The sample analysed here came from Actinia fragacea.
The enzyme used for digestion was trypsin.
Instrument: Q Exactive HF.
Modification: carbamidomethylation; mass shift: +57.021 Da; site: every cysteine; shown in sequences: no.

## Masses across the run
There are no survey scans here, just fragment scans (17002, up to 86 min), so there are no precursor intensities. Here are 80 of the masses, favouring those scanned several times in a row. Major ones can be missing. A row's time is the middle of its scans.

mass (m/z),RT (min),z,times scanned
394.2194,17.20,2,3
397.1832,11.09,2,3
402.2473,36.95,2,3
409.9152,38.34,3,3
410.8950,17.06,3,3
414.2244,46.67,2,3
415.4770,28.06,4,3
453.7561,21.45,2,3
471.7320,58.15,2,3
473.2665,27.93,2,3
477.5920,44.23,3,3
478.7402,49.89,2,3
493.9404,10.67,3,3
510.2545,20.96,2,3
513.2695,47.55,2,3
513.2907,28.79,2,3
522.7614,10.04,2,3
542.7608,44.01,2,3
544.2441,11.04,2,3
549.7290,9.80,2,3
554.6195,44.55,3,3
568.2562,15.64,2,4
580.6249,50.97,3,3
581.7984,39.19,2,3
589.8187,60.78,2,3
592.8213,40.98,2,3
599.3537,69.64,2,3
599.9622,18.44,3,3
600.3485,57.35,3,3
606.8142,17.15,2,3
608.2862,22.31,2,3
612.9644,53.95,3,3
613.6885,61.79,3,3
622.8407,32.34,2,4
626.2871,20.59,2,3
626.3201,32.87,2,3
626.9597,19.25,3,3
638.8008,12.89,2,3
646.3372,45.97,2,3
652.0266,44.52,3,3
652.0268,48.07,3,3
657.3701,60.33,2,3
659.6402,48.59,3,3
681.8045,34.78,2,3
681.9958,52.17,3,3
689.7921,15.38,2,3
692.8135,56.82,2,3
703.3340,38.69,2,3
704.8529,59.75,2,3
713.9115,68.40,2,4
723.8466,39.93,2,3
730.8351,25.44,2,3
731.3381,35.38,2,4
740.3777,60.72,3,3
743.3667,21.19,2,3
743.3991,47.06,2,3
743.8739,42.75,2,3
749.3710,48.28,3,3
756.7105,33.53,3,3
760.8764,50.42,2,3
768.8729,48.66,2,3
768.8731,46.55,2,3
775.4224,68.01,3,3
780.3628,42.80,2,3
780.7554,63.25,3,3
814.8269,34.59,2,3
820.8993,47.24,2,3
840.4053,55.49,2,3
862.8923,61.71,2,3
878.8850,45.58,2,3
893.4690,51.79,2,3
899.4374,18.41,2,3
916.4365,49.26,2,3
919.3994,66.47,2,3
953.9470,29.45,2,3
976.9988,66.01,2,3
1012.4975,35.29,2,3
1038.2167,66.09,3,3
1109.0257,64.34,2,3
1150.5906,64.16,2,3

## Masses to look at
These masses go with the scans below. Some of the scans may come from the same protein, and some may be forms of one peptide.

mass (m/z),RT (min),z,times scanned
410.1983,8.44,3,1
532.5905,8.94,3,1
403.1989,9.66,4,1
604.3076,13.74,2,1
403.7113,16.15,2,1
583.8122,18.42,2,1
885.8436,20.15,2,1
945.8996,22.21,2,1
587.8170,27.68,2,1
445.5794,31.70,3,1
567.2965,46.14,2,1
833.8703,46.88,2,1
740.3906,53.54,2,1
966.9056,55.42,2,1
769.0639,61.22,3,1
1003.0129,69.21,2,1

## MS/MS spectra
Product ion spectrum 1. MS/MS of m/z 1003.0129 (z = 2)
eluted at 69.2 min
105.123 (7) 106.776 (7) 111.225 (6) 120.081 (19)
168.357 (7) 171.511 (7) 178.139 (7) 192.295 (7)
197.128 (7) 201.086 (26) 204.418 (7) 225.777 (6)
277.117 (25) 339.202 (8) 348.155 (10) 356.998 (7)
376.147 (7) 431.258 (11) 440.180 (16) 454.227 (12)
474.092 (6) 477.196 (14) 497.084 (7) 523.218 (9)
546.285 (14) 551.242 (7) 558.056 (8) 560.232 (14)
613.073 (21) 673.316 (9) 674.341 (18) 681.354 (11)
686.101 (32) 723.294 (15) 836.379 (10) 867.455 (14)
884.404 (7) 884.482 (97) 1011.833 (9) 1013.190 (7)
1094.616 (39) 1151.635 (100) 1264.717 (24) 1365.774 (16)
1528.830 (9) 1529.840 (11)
Best candidate: AEFEYTIGPIPIQDNLGK (99%)
Source protein: Alpha-mannosidase (LOC116289045, A0A6P8HGV7, Actinia tenebrosa)
Peak labels:
1151.635	y11+
884.482	y8+
1094.616	y10+
201.086	b2+
277.117	int EF
1264.717	y12+
120.081	F immonium
674.341	y6+
440.180	int FEY
1365.774	y13+
723.294	b6-H2O+
546.285	y5+
477.196	b4+
867.455	y8-NH3+
454.227	int PIQD
431.258	y4+
681.354	int PIQDNL
1529.840	y14+ isotope
348.155	b3+
836.379	b7-H2O+
1528.830	y14+
339.202	int PIQ

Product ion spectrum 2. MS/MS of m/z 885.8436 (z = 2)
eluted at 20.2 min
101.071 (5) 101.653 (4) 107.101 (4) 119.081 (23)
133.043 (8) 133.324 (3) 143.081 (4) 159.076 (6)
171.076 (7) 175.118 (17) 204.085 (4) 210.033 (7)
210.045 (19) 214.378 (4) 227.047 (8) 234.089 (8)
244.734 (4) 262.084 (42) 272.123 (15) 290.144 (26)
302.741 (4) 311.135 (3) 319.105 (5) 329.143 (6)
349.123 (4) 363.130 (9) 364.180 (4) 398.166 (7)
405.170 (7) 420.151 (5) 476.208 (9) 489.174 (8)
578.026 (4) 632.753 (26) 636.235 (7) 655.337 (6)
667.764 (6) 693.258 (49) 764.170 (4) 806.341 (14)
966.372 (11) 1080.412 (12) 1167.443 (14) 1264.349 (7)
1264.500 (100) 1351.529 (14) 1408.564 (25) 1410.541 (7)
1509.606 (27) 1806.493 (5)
Best candidate: TCTGSPSNCIGCADDR (99%)
Source protein: Deleted in malignant brain tumors 1 protein-like (LOC116299620, A0A6P8IDD0, Actinia tenebrosa)
Peak labels:
1264.500	y11+
693.258	y6+
262.084	b2+
1509.606	y14+
290.144	y2+
632.753	y11++
1408.564	y13+
175.118	y1+
272.123	int SPS
806.341	y7+
1351.529	y12+
1167.443	y10+
1080.412	y9+
966.372	y8+
363.130	b3+
476.208	y4+
234.089	a2+
489.174	b5-H2O+
133.043	C(cam) immonium
405.170	y3+
636.235	y5+
329.143	int GSPS
159.076	int TG
319.105	int CTG
420.151	b4+

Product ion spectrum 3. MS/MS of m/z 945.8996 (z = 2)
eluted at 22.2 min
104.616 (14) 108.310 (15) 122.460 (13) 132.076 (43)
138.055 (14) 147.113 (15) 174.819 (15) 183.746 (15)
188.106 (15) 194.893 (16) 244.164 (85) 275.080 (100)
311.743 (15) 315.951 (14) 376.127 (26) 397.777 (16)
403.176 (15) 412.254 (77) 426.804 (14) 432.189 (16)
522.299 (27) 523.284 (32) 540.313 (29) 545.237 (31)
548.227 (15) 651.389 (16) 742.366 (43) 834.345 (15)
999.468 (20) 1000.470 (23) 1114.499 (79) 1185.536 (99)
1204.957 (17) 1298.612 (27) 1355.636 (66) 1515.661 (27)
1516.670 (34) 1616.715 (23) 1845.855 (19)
Best candidate: NCTCGLADQESDQPAPK (99%)
Source protein: Anamorsin homolog (LOC116298663, A0A6P8ICY0, Actinia tenebrosa)
Peak labels:
275.080	b2+
1185.536	y11+
244.164	y2+
1114.499	y10+
412.254	y4+
1355.636	y13+
742.366	y7+
1516.670	y14+ isotope
523.284	y5-NH3+
540.313	y5+
1298.612	y12+
1515.661	y14+
376.127	b3+
1000.470	y9+ isotope
1616.715	y15+
999.468	y9+
432.189	int TCGL
147.113	y1+

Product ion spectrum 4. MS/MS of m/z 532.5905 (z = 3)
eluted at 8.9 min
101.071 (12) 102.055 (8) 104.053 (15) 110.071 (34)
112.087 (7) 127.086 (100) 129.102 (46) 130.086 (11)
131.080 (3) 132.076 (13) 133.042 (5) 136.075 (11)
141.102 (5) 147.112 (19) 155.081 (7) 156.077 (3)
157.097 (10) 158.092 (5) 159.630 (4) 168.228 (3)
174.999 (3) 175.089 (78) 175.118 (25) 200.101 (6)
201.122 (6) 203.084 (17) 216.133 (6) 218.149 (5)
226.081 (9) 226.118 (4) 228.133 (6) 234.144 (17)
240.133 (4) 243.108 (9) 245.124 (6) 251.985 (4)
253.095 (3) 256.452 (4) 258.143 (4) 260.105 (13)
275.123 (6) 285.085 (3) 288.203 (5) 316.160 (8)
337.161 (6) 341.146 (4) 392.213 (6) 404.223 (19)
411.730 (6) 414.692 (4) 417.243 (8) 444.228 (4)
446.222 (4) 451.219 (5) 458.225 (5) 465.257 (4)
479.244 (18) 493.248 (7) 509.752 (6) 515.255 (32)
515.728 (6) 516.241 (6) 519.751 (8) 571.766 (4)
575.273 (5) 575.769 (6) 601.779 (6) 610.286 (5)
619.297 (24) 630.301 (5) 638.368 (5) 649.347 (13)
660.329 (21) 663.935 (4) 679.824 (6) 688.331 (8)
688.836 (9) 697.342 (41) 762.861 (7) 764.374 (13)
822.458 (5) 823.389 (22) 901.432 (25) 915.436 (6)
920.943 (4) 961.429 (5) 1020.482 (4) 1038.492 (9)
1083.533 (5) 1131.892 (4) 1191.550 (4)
Best candidate: AMGVAQHHDAVSGTSK (99%)
Source protein: Alpha-mannosidase (LOC116289045, A0A6P8HGV7, Actinia tenebrosa)
Peak labels:
175.089	a2+
129.102	y1-H2O+
697.342	y14++
110.071	H immonium
901.432	y9+
619.297	y12++
147.112	y1+
479.244	y5+
234.144	y2+
203.084	b2+
104.053	M immonium
260.105	b3+
764.374	y8+
649.347	y7+
101.071	Q immonium
130.086	y1-NH3+
157.097	int GV
1038.492	y10+
688.836	y14-H2O++ isotope
519.751	y10++
688.331	y14-H2O++
762.861	y15++
228.133	int GVA
200.101	int AQ
216.133	y2-H2O+
392.213	y4+
275.123	int HH
337.161	int AQH
610.286	y12-H2O++
451.219	y9++
258.143	int AVS
446.222	y13+++
1020.482	y10-H2O+
240.133	int AVS-H2O
253.095	int HD

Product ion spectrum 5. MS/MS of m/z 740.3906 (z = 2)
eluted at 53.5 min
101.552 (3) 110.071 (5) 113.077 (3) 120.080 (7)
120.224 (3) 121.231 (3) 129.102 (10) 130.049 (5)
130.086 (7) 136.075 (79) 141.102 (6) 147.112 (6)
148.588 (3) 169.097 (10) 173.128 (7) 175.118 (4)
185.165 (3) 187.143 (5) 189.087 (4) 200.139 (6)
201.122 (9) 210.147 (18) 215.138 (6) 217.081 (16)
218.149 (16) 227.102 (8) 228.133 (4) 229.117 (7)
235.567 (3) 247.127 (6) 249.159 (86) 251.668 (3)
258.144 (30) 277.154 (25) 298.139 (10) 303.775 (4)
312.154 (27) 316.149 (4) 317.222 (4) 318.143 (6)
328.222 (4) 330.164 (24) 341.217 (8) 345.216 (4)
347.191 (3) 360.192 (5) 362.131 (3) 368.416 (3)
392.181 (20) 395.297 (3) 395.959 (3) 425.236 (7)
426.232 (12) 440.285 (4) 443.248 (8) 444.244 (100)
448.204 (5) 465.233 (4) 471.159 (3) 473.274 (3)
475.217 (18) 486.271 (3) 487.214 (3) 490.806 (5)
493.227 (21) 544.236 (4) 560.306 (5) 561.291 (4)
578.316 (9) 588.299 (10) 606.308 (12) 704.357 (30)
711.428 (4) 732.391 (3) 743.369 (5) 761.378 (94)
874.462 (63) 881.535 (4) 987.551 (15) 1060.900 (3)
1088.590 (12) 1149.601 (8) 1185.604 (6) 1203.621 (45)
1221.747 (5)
Best candidate: YIDTLIGPYPEAK (99%)
Source protein: Uncharacterized protein LOC116297910 (LOC116297910, A0A6P8I3Q6, Actinia tenebrosa)
Peak labels:
444.244	y4+
761.378	y7+
249.159	a2+
136.075	Y immonium
874.462	y8+
1203.621	y11+
704.357	y6+
277.154	b2+
330.164	y3-NH3+
493.227	b4+
392.181	b3+
475.217	b4-H2O+
218.149	y2+
217.081	int DT
987.551	y9+
1088.590	y10+
606.308	b5+
426.232	y4-H2O+
298.139	int PEA
129.102	y1-H2O+
588.299	b5-H2O+
201.122	y2-NH3+
578.316	a5+
227.102	int PE
443.248	int IDTL
229.117	int ID
130.086	y1-NH3+
147.112	y1+
318.143	int GPY
1185.604	y11-H2O+
215.138	int TL
200.139	y2-H2O+
743.369	y7-H2O+
187.143	int TL-CO
465.233	a4+
328.222	int TLI
189.087	int DT-CO
487.214	int PYPE
347.191	y3+

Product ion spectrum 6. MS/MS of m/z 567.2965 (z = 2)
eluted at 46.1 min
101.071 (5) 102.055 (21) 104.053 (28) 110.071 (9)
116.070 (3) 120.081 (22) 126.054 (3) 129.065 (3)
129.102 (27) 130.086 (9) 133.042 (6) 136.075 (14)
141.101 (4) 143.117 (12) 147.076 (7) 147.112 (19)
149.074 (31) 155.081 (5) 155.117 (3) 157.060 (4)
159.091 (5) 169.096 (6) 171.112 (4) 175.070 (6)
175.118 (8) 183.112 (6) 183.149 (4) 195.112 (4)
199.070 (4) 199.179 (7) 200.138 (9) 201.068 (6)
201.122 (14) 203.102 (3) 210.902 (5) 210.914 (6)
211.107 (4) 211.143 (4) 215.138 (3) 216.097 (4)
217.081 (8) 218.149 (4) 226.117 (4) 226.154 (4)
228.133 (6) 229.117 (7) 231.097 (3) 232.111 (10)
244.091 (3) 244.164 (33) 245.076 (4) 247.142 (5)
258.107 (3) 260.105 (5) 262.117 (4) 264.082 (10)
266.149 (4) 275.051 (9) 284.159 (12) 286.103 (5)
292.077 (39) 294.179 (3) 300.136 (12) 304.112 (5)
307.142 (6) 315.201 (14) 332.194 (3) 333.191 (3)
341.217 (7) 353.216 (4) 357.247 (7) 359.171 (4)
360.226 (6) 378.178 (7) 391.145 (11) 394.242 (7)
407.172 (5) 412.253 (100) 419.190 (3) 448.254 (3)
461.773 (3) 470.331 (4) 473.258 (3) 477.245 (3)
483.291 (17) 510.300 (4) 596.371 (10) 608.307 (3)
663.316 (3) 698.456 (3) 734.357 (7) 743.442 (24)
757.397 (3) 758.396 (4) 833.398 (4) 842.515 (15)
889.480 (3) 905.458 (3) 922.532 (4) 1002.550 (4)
Best candidate: MCVFLAPPAK (99%)
Source protein: Alpha-mannosidase (LOC116289045, A0A6P8HGV7, Actinia tenebrosa)
Peak labels:
412.253	y4+
292.077	b2+
104.053	M immonium
129.102	y1-H2O+
743.442	y7+
120.081	F immonium
147.112	y1+
483.291	y5+
842.515	y8+
315.201	y3+
201.122	y2-NH3+
391.145	b3+
596.371	y6+
264.082	a2+
130.086	y1-NH3+
200.138	y2-H2O+
394.242	y4-H2O+
360.226	int VFL
133.042	C(cam) immonium
407.172	int CVF
266.149	int APP
218.149	y2+
332.194	int FLA

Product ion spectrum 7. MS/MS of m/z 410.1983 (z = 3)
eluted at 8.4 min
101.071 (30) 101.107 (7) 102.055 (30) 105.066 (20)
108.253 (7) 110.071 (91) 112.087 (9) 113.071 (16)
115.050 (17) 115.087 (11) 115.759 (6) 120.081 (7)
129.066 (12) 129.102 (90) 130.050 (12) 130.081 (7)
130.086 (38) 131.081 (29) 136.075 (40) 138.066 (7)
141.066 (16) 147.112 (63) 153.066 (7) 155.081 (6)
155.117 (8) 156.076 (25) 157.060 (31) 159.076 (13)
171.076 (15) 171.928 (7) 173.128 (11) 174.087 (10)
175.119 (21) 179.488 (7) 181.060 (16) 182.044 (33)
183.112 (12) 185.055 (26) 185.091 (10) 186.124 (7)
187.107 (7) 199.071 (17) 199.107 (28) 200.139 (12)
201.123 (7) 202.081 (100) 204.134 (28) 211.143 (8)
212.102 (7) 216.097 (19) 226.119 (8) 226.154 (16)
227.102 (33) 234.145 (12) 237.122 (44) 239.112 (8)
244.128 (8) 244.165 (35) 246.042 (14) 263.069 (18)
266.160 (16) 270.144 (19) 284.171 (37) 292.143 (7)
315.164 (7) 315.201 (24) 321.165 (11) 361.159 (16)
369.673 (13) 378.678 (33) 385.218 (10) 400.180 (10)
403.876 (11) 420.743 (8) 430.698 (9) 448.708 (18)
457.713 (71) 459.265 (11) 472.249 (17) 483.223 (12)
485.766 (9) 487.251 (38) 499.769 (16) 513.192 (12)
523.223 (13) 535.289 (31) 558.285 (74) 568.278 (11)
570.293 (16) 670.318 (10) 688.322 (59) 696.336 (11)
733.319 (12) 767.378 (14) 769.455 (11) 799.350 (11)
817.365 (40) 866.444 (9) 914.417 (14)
Best candidate: SNIPESESTHK (99%)
Source protein: A disintegrin and metalloproteinase with thrombospondin motifs 6-like (LOC116297716, A0A6P8HZR2, Actinia tenebrosa)
Peak labels:
202.081	b2+
110.071	H immonium
129.102	y1-H2O+
457.713	y8++
147.112	y1+
688.322	y6+
817.365	y7+
130.086	y1-NH3+
284.171	y2+
102.055	E immonium
185.055	b2-NH3+
448.708	y8-H2O++
472.249	y4+
266.160	y2-H2O+
914.417	y8+
799.350	y7-H2O+
174.087	a2+
400.180	y7-H2O++
670.318	y6-H2O+
385.218	y3+
315.164	b3+
292.143	y5-H2O++
101.107	K immonium

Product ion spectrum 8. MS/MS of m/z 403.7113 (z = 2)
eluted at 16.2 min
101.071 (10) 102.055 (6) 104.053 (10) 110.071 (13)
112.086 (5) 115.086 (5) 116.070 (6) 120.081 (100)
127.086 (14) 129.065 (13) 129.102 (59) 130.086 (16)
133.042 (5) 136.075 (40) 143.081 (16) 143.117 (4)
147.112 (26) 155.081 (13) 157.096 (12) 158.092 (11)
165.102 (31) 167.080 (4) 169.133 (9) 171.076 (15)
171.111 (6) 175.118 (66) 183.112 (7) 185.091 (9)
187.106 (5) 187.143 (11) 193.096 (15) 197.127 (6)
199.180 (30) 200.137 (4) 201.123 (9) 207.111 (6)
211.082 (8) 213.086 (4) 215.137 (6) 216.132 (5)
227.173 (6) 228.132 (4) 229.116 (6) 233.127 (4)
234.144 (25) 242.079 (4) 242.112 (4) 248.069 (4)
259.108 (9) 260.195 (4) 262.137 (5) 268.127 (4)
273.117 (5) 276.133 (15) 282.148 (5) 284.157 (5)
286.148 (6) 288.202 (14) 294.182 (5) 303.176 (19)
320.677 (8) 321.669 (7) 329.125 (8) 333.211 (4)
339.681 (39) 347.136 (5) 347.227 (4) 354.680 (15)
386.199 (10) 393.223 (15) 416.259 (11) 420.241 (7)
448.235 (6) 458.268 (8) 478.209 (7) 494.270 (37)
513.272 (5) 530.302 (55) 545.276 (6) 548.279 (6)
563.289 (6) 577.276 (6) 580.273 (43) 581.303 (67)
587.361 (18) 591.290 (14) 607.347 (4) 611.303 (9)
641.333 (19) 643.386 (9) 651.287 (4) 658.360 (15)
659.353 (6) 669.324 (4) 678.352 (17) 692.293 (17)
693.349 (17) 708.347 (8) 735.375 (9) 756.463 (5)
Best candidate: AGPSTAFR (99%)
Source protein: Deleted in malignant brain tumors 1 protein-like (LOC116299620, A0A6P8IDD0, Actinia tenebrosa)
Peak labels:
120.081	F immonium
581.303	y5+
175.118	y1+
339.681	y6++
494.270	y4+
678.352	y6+
393.223	y3+
129.065	b2+
158.092	y1-NH3+
101.071	a2+
735.375	y7+
563.289	y5-H2O+
282.148	y5-H2O++
112.086	R-NH3 immonium
242.112	int GPS

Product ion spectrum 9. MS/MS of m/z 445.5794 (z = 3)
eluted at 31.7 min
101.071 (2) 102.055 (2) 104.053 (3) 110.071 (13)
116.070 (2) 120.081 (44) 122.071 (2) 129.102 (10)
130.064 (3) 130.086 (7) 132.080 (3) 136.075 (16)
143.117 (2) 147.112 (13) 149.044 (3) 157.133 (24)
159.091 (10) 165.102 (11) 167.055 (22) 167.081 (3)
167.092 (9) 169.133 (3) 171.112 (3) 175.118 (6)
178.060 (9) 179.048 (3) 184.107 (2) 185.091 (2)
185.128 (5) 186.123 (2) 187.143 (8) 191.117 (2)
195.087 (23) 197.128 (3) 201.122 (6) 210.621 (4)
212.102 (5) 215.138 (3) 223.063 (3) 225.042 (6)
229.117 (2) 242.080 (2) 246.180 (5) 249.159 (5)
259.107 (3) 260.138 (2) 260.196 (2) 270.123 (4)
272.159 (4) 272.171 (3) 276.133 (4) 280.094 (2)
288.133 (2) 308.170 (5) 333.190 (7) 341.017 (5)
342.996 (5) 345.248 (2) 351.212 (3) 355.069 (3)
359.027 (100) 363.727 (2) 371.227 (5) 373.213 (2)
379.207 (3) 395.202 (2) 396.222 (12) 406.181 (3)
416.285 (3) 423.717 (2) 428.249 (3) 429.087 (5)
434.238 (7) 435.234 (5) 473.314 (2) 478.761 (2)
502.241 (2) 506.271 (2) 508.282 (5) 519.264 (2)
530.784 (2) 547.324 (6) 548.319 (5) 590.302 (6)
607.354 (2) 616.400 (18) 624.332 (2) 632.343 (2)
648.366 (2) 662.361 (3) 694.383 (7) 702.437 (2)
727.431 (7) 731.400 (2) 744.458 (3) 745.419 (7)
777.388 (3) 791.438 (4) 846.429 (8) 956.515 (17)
Best candidate: ALGHPNPTITWK (99%)
Source protein: Deleted in malignant brain tumors 1 protein-like (LOC116299620, A0A6P8IDD0, Actinia tenebrosa)
Peak labels:
157.133	a2+
956.515	y8+
147.112	y1+
110.071	H immonium
159.091	W immonium
129.102	y1-H2O+
130.086	y1-NH3+
333.190	y2+
745.419	y6+
434.238	y3+
547.324	y4+
590.302	b6+
308.170	int LGH
185.128	b2+
406.181	int GHPN
351.212	a4+
379.207	b4+
373.213	y6++
648.366	y5+
632.343	y11++
478.761	y8++
624.332	int PNPTIT

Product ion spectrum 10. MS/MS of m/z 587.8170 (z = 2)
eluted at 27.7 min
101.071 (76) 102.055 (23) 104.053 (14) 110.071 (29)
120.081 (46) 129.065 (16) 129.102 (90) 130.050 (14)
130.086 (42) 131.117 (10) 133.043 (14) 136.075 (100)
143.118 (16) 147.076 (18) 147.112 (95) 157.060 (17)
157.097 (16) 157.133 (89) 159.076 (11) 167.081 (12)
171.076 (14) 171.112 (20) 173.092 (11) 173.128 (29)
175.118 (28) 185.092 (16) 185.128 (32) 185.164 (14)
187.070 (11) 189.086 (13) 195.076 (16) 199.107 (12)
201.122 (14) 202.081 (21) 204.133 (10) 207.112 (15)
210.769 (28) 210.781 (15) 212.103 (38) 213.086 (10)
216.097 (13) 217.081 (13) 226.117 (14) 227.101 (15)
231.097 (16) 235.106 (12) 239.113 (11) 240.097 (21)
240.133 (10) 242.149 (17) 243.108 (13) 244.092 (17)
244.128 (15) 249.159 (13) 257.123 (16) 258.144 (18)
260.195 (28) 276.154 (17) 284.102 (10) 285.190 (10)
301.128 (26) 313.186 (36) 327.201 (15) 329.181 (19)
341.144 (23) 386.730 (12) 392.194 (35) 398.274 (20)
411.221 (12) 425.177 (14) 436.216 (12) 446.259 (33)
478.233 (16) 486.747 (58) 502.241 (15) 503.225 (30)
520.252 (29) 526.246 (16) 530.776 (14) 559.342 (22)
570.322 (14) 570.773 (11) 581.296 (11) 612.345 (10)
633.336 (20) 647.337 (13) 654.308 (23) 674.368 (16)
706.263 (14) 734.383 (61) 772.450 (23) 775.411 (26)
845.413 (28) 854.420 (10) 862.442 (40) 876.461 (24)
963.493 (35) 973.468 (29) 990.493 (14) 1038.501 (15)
Best candidate: ALQQTIQNMK (99%)
Source protein: A disintegrin and metalloproteinase with thrombospondin motifs 6-like (LOC116297716, A0A6P8HZR2, Actinia tenebrosa)
Peak labels:
147.112	y1+
129.102	y1-H2O+
157.133	a2+
101.071	Q immonium
734.383	y6+
486.747	y8-H2O++
130.086	y1-NH3+
862.442	y7+
313.186	b3+
392.194	y3+
185.128	b2+
503.225	y4-NH3+
973.468	y8-NH3+
520.252	y4+
845.413	y7-NH3+
633.336	y5+
502.241	y4-H2O+
990.493	y8+
104.053	M immonium
285.190	a3+
Probable second peptide in the scan: NPSTTDLGLEK, charge 2, m/z 587.80; its peaks: b2+ 212.103, y2+ 276.154, y4+ 446.259, y5+ 559.342, y6+ 674.368, y7+ 775.411, y8+ 876.461, y9+ 963.493

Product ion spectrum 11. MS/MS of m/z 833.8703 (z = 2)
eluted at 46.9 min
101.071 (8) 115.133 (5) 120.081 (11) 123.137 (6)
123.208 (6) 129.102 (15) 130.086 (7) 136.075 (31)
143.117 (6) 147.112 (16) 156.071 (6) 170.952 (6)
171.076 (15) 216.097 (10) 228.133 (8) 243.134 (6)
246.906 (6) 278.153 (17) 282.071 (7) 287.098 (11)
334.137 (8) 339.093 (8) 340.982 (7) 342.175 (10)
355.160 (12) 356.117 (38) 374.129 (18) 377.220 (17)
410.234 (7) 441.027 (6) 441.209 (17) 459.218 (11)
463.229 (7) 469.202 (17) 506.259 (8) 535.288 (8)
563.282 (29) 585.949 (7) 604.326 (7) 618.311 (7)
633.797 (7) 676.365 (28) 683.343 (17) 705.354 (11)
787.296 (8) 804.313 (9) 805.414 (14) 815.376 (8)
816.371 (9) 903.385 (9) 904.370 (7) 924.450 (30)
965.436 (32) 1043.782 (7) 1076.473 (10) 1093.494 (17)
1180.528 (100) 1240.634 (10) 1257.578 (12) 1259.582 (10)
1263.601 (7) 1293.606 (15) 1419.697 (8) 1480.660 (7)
Best candidate: DGGGSISQCELGEVMK (90%)
Source protein: Calmodulin-like protein 12 (LOC116291558, A0A6P8HI29, Actinia tenebrosa)
Peak labels:
1180.528	y10+
356.117	b5-H2O+
965.436	y8+
563.282	y5+
676.365	y6+
374.129	b5+
469.202	b6-H2O+
1093.494	y9+
377.220	y3+
278.153	y2+
147.112	y1+
129.102	y1-H2O+
1293.606	y11+
805.414	y7+
287.098	b4+
1076.473	y9-NH3+
216.097	int SQ
101.071	Q immonium
506.259	y4+
130.086	y1-NH3+
243.134	int EL

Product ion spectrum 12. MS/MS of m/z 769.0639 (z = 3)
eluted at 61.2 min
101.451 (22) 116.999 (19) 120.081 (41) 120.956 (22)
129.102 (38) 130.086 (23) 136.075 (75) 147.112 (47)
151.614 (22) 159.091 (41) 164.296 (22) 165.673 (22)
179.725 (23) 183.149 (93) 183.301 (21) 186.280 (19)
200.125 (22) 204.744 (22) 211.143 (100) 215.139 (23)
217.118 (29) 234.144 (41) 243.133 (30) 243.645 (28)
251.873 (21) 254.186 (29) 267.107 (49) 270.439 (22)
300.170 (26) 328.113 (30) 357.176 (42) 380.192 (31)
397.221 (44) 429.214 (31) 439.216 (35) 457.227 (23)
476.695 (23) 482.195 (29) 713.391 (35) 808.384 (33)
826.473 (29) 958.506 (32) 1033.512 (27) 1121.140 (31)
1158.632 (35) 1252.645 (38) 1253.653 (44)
Best candidate: unassigned

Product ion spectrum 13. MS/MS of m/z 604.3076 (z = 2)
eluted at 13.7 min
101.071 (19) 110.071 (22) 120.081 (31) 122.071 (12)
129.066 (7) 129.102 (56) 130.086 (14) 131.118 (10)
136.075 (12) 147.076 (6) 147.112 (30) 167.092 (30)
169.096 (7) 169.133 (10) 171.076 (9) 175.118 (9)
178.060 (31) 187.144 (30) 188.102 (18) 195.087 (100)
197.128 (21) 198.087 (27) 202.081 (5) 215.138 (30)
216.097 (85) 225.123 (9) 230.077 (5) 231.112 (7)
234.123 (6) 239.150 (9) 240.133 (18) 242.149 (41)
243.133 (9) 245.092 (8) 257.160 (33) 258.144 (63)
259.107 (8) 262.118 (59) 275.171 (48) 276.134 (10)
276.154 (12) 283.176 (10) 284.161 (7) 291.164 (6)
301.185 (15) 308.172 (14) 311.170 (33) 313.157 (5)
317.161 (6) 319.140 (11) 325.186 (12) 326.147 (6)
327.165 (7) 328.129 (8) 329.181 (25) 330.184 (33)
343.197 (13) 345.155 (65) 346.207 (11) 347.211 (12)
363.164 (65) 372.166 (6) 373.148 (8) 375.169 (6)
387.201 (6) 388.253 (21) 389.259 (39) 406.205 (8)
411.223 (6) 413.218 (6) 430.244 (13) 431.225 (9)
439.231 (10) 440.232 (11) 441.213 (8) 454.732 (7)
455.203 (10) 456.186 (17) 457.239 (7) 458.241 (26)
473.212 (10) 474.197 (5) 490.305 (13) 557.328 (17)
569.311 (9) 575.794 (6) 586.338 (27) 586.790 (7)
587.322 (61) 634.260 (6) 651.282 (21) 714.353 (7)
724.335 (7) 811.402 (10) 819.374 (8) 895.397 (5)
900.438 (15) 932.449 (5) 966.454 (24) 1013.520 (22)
Best candidate: GHLDNNPALEK (99%)
Source protein: 60S acidic ribosomal protein P0 (LOC116299765, A0A6P8IEL0, Actinia tenebrosa)
Peak labels:
195.087	b2+
258.144	y2-H2O+
129.102	y1-H2O+
147.112	y1+
167.092	a2+
1013.520	y9+
110.071	H immonium
651.282	b6+
557.328	y5+
900.438	y8+
308.172	b3+
130.086	y1-NH3+
276.154	y2+
819.374	b8+
411.223	int PALE
575.794	y10++
326.147	b6++
634.260	b6-NH3+
932.449	b9+

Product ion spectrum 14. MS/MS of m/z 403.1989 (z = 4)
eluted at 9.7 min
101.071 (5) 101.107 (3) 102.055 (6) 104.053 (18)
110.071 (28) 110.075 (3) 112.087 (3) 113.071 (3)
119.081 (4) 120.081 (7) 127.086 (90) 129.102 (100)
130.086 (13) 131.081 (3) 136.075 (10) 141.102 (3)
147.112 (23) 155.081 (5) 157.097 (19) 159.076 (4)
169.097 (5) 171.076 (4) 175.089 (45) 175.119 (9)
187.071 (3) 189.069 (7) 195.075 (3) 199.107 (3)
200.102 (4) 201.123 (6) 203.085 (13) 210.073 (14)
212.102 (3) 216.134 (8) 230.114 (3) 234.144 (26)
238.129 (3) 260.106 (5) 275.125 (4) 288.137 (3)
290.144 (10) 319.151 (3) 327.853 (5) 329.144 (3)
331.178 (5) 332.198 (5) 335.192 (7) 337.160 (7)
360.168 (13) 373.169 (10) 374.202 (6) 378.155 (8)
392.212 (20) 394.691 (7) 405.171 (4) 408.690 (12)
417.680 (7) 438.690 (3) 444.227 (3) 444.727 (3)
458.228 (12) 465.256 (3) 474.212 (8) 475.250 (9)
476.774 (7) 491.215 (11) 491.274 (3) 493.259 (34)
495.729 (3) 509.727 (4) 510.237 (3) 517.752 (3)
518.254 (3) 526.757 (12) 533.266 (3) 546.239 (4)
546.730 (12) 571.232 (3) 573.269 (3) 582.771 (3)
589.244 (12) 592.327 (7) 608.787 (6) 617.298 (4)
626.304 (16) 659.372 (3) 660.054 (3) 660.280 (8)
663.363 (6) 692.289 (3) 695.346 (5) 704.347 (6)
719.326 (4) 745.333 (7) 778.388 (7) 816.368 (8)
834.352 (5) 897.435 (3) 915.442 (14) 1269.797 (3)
Best candidate: no confident match

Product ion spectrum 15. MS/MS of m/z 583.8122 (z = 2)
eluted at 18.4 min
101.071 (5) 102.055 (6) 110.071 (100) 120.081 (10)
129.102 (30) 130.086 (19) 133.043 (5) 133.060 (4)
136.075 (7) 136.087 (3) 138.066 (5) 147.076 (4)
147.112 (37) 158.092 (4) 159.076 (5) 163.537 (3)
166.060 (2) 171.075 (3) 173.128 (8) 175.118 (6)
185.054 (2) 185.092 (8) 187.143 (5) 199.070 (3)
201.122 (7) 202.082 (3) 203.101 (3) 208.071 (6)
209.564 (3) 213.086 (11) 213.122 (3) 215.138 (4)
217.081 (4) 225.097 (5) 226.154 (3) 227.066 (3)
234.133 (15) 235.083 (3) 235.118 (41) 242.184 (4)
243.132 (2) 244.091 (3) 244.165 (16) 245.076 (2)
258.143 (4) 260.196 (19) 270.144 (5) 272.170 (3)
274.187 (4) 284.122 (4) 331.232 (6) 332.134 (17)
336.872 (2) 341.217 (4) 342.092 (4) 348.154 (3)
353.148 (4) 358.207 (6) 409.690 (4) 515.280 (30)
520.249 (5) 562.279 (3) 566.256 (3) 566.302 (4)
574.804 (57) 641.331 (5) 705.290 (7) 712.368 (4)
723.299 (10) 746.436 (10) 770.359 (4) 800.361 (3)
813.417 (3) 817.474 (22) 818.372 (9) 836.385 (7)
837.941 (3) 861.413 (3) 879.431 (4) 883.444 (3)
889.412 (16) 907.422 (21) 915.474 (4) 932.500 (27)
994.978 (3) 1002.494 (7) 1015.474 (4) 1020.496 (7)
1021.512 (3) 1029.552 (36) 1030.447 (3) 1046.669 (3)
Best candidate: HPDAGSGTLALK (99%)
Source protein: Aminopeptidase (LOC116295370, A0A6P8I2F1, Actinia tenebrosa)
Peak labels:
110.071	H immonium
574.804	prec-H2O++
235.118	b2+
147.112	y1+
1029.552	y11+
515.280	y11++
129.102	y1-H2O+
932.500	y10+
817.474	y9+
907.422	b10+
260.196	y2+
130.086	y1-NH3+
332.134	b3-H2O+
889.412	b10-H2O+
213.086	int PD
746.436	y8+
723.299	b8+
818.372	b9-H2O+
185.092	int PD-CO
1002.494	b11-H2O+
705.290	b8-H2O+
836.385	b9+
1020.496	b11+
331.232	y3+
187.143	int TL-CO
159.076	int GT
284.122	int PDA
215.138	int TL
409.690	b9-H2O++
353.148	b8-H2O++
915.474	y10-NH3+
242.184	y2-H2O+
879.431	a10+
202.082	int GSG
244.091	int DAG

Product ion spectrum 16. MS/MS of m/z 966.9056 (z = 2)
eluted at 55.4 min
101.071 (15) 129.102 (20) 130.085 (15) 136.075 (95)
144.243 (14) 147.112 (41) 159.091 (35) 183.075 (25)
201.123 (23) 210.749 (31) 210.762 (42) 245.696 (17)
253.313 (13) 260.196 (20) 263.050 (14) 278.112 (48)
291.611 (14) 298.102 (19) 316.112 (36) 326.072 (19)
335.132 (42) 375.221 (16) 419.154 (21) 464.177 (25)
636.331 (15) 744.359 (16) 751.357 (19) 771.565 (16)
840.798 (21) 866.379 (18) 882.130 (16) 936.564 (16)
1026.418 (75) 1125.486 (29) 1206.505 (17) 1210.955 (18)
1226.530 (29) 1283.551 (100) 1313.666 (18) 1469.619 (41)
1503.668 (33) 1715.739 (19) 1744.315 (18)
Best candidate: YNGEWGTVCDDNFDIK (99%)
Source protein: Deleted in malignant brain tumors 1 protein-like (LOC116299620, A0A6P8IDD0, Actinia tenebrosa)
Peak labels:
1283.551	y11+
136.075	Y immonium
1026.418	y8+
278.112	b2+
335.132	b3+
147.112	y1+
1469.619	y12+
159.091	W immonium
1125.486	y9+
1226.530	y10+
464.177	b4+
201.123	int TV
129.102	y1-H2O+
260.196	y2+
751.357	y6+
866.379	y7+
375.221	y3+
636.331	y5+
130.085	y1-NH3+

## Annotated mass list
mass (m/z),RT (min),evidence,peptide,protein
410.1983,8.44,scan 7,SNIPESESTHK,A disintegrin and metalloproteinase with thrombospondin motifs 6-like (A0A6P8HZR2)
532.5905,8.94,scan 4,AMGVAQHHDAVSGTSK,Alpha-mannosidase (A0A6P8HGV7)
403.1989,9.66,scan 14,unknown,-
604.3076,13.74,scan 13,GHLDNNPALEK,60S acidic ribosomal protein P0 (A0A6P8IEL0)
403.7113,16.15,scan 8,AGPSTAFR,Deleted in malignant brain tumors 1 protein-like (A0A6P8IDD0)
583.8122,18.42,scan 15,HPDAGSGTLALK,Aminopeptidase (A0A6P8I2F1)
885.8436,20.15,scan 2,TCTGSPSNCIGCADDR,Deleted in malignant brain tumors 1 protein-like (A0A6P8IDD0)
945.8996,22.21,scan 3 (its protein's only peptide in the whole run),NCTCGLADQESDQPAPK,Anamorsin homolog (A0A6P8ICY0) (rests on one peptide)
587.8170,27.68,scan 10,ALQQTIQNMK,A disintegrin and metalloproteinase with thrombospondin motifs 6-like (A0A6P8HZR2)
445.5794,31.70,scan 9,ALGHPNPTITWK,Deleted in malignant brain tumors 1 protein-like (A0A6P8IDD0)
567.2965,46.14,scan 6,MCVFLAPPAK,Alpha-mannosidase (A0A6P8HGV7)
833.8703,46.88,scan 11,DGGGSISQCELGEVMK,Calmodulin-like protein 12 (A0A6P8HI29)
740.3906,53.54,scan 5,YIDTLIGPYPEAK,Uncharacterized protein LOC116297910 (A0A6P8I3Q6)
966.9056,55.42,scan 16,YNGEWGTVCDDNFDIK,Deleted in malignant brain tumors 1 protein-like (A0A6P8IDD0)
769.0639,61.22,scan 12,unknown,-
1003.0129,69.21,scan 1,AEFEYTIGPIPIQDNLGK,Alpha-mannosidase (A0A6P8HGV7)

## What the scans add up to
- Scans 1, 4 and 6: 3 peptides of Alpha-mannosidase (LOC116289045, A0A6P8HGV7, Actinia tenebrosa). These scans cover residues 408-423, 697-714 and 832-841 of its 1006 residues.
- Scans 2, 8, 9 and 16: 4 peptides of Deleted in malignant brain tumors 1 protein-like (LOC116299620, A0A6P8IDD0, Actinia tenebrosa). These scans cover residues 316-331, 1112-1127, 1796-1807 and 1910-1917 of its 1963 residues.
- Scans 7 and 10: 2 peptides of A disintegrin and metalloproteinase with thrombospondin motifs 6-like (LOC116297716, A0A6P8HZR2, Actinia tenebrosa). These scans cover residues 1344-1354 and 1395-1404 of its 1514 residues.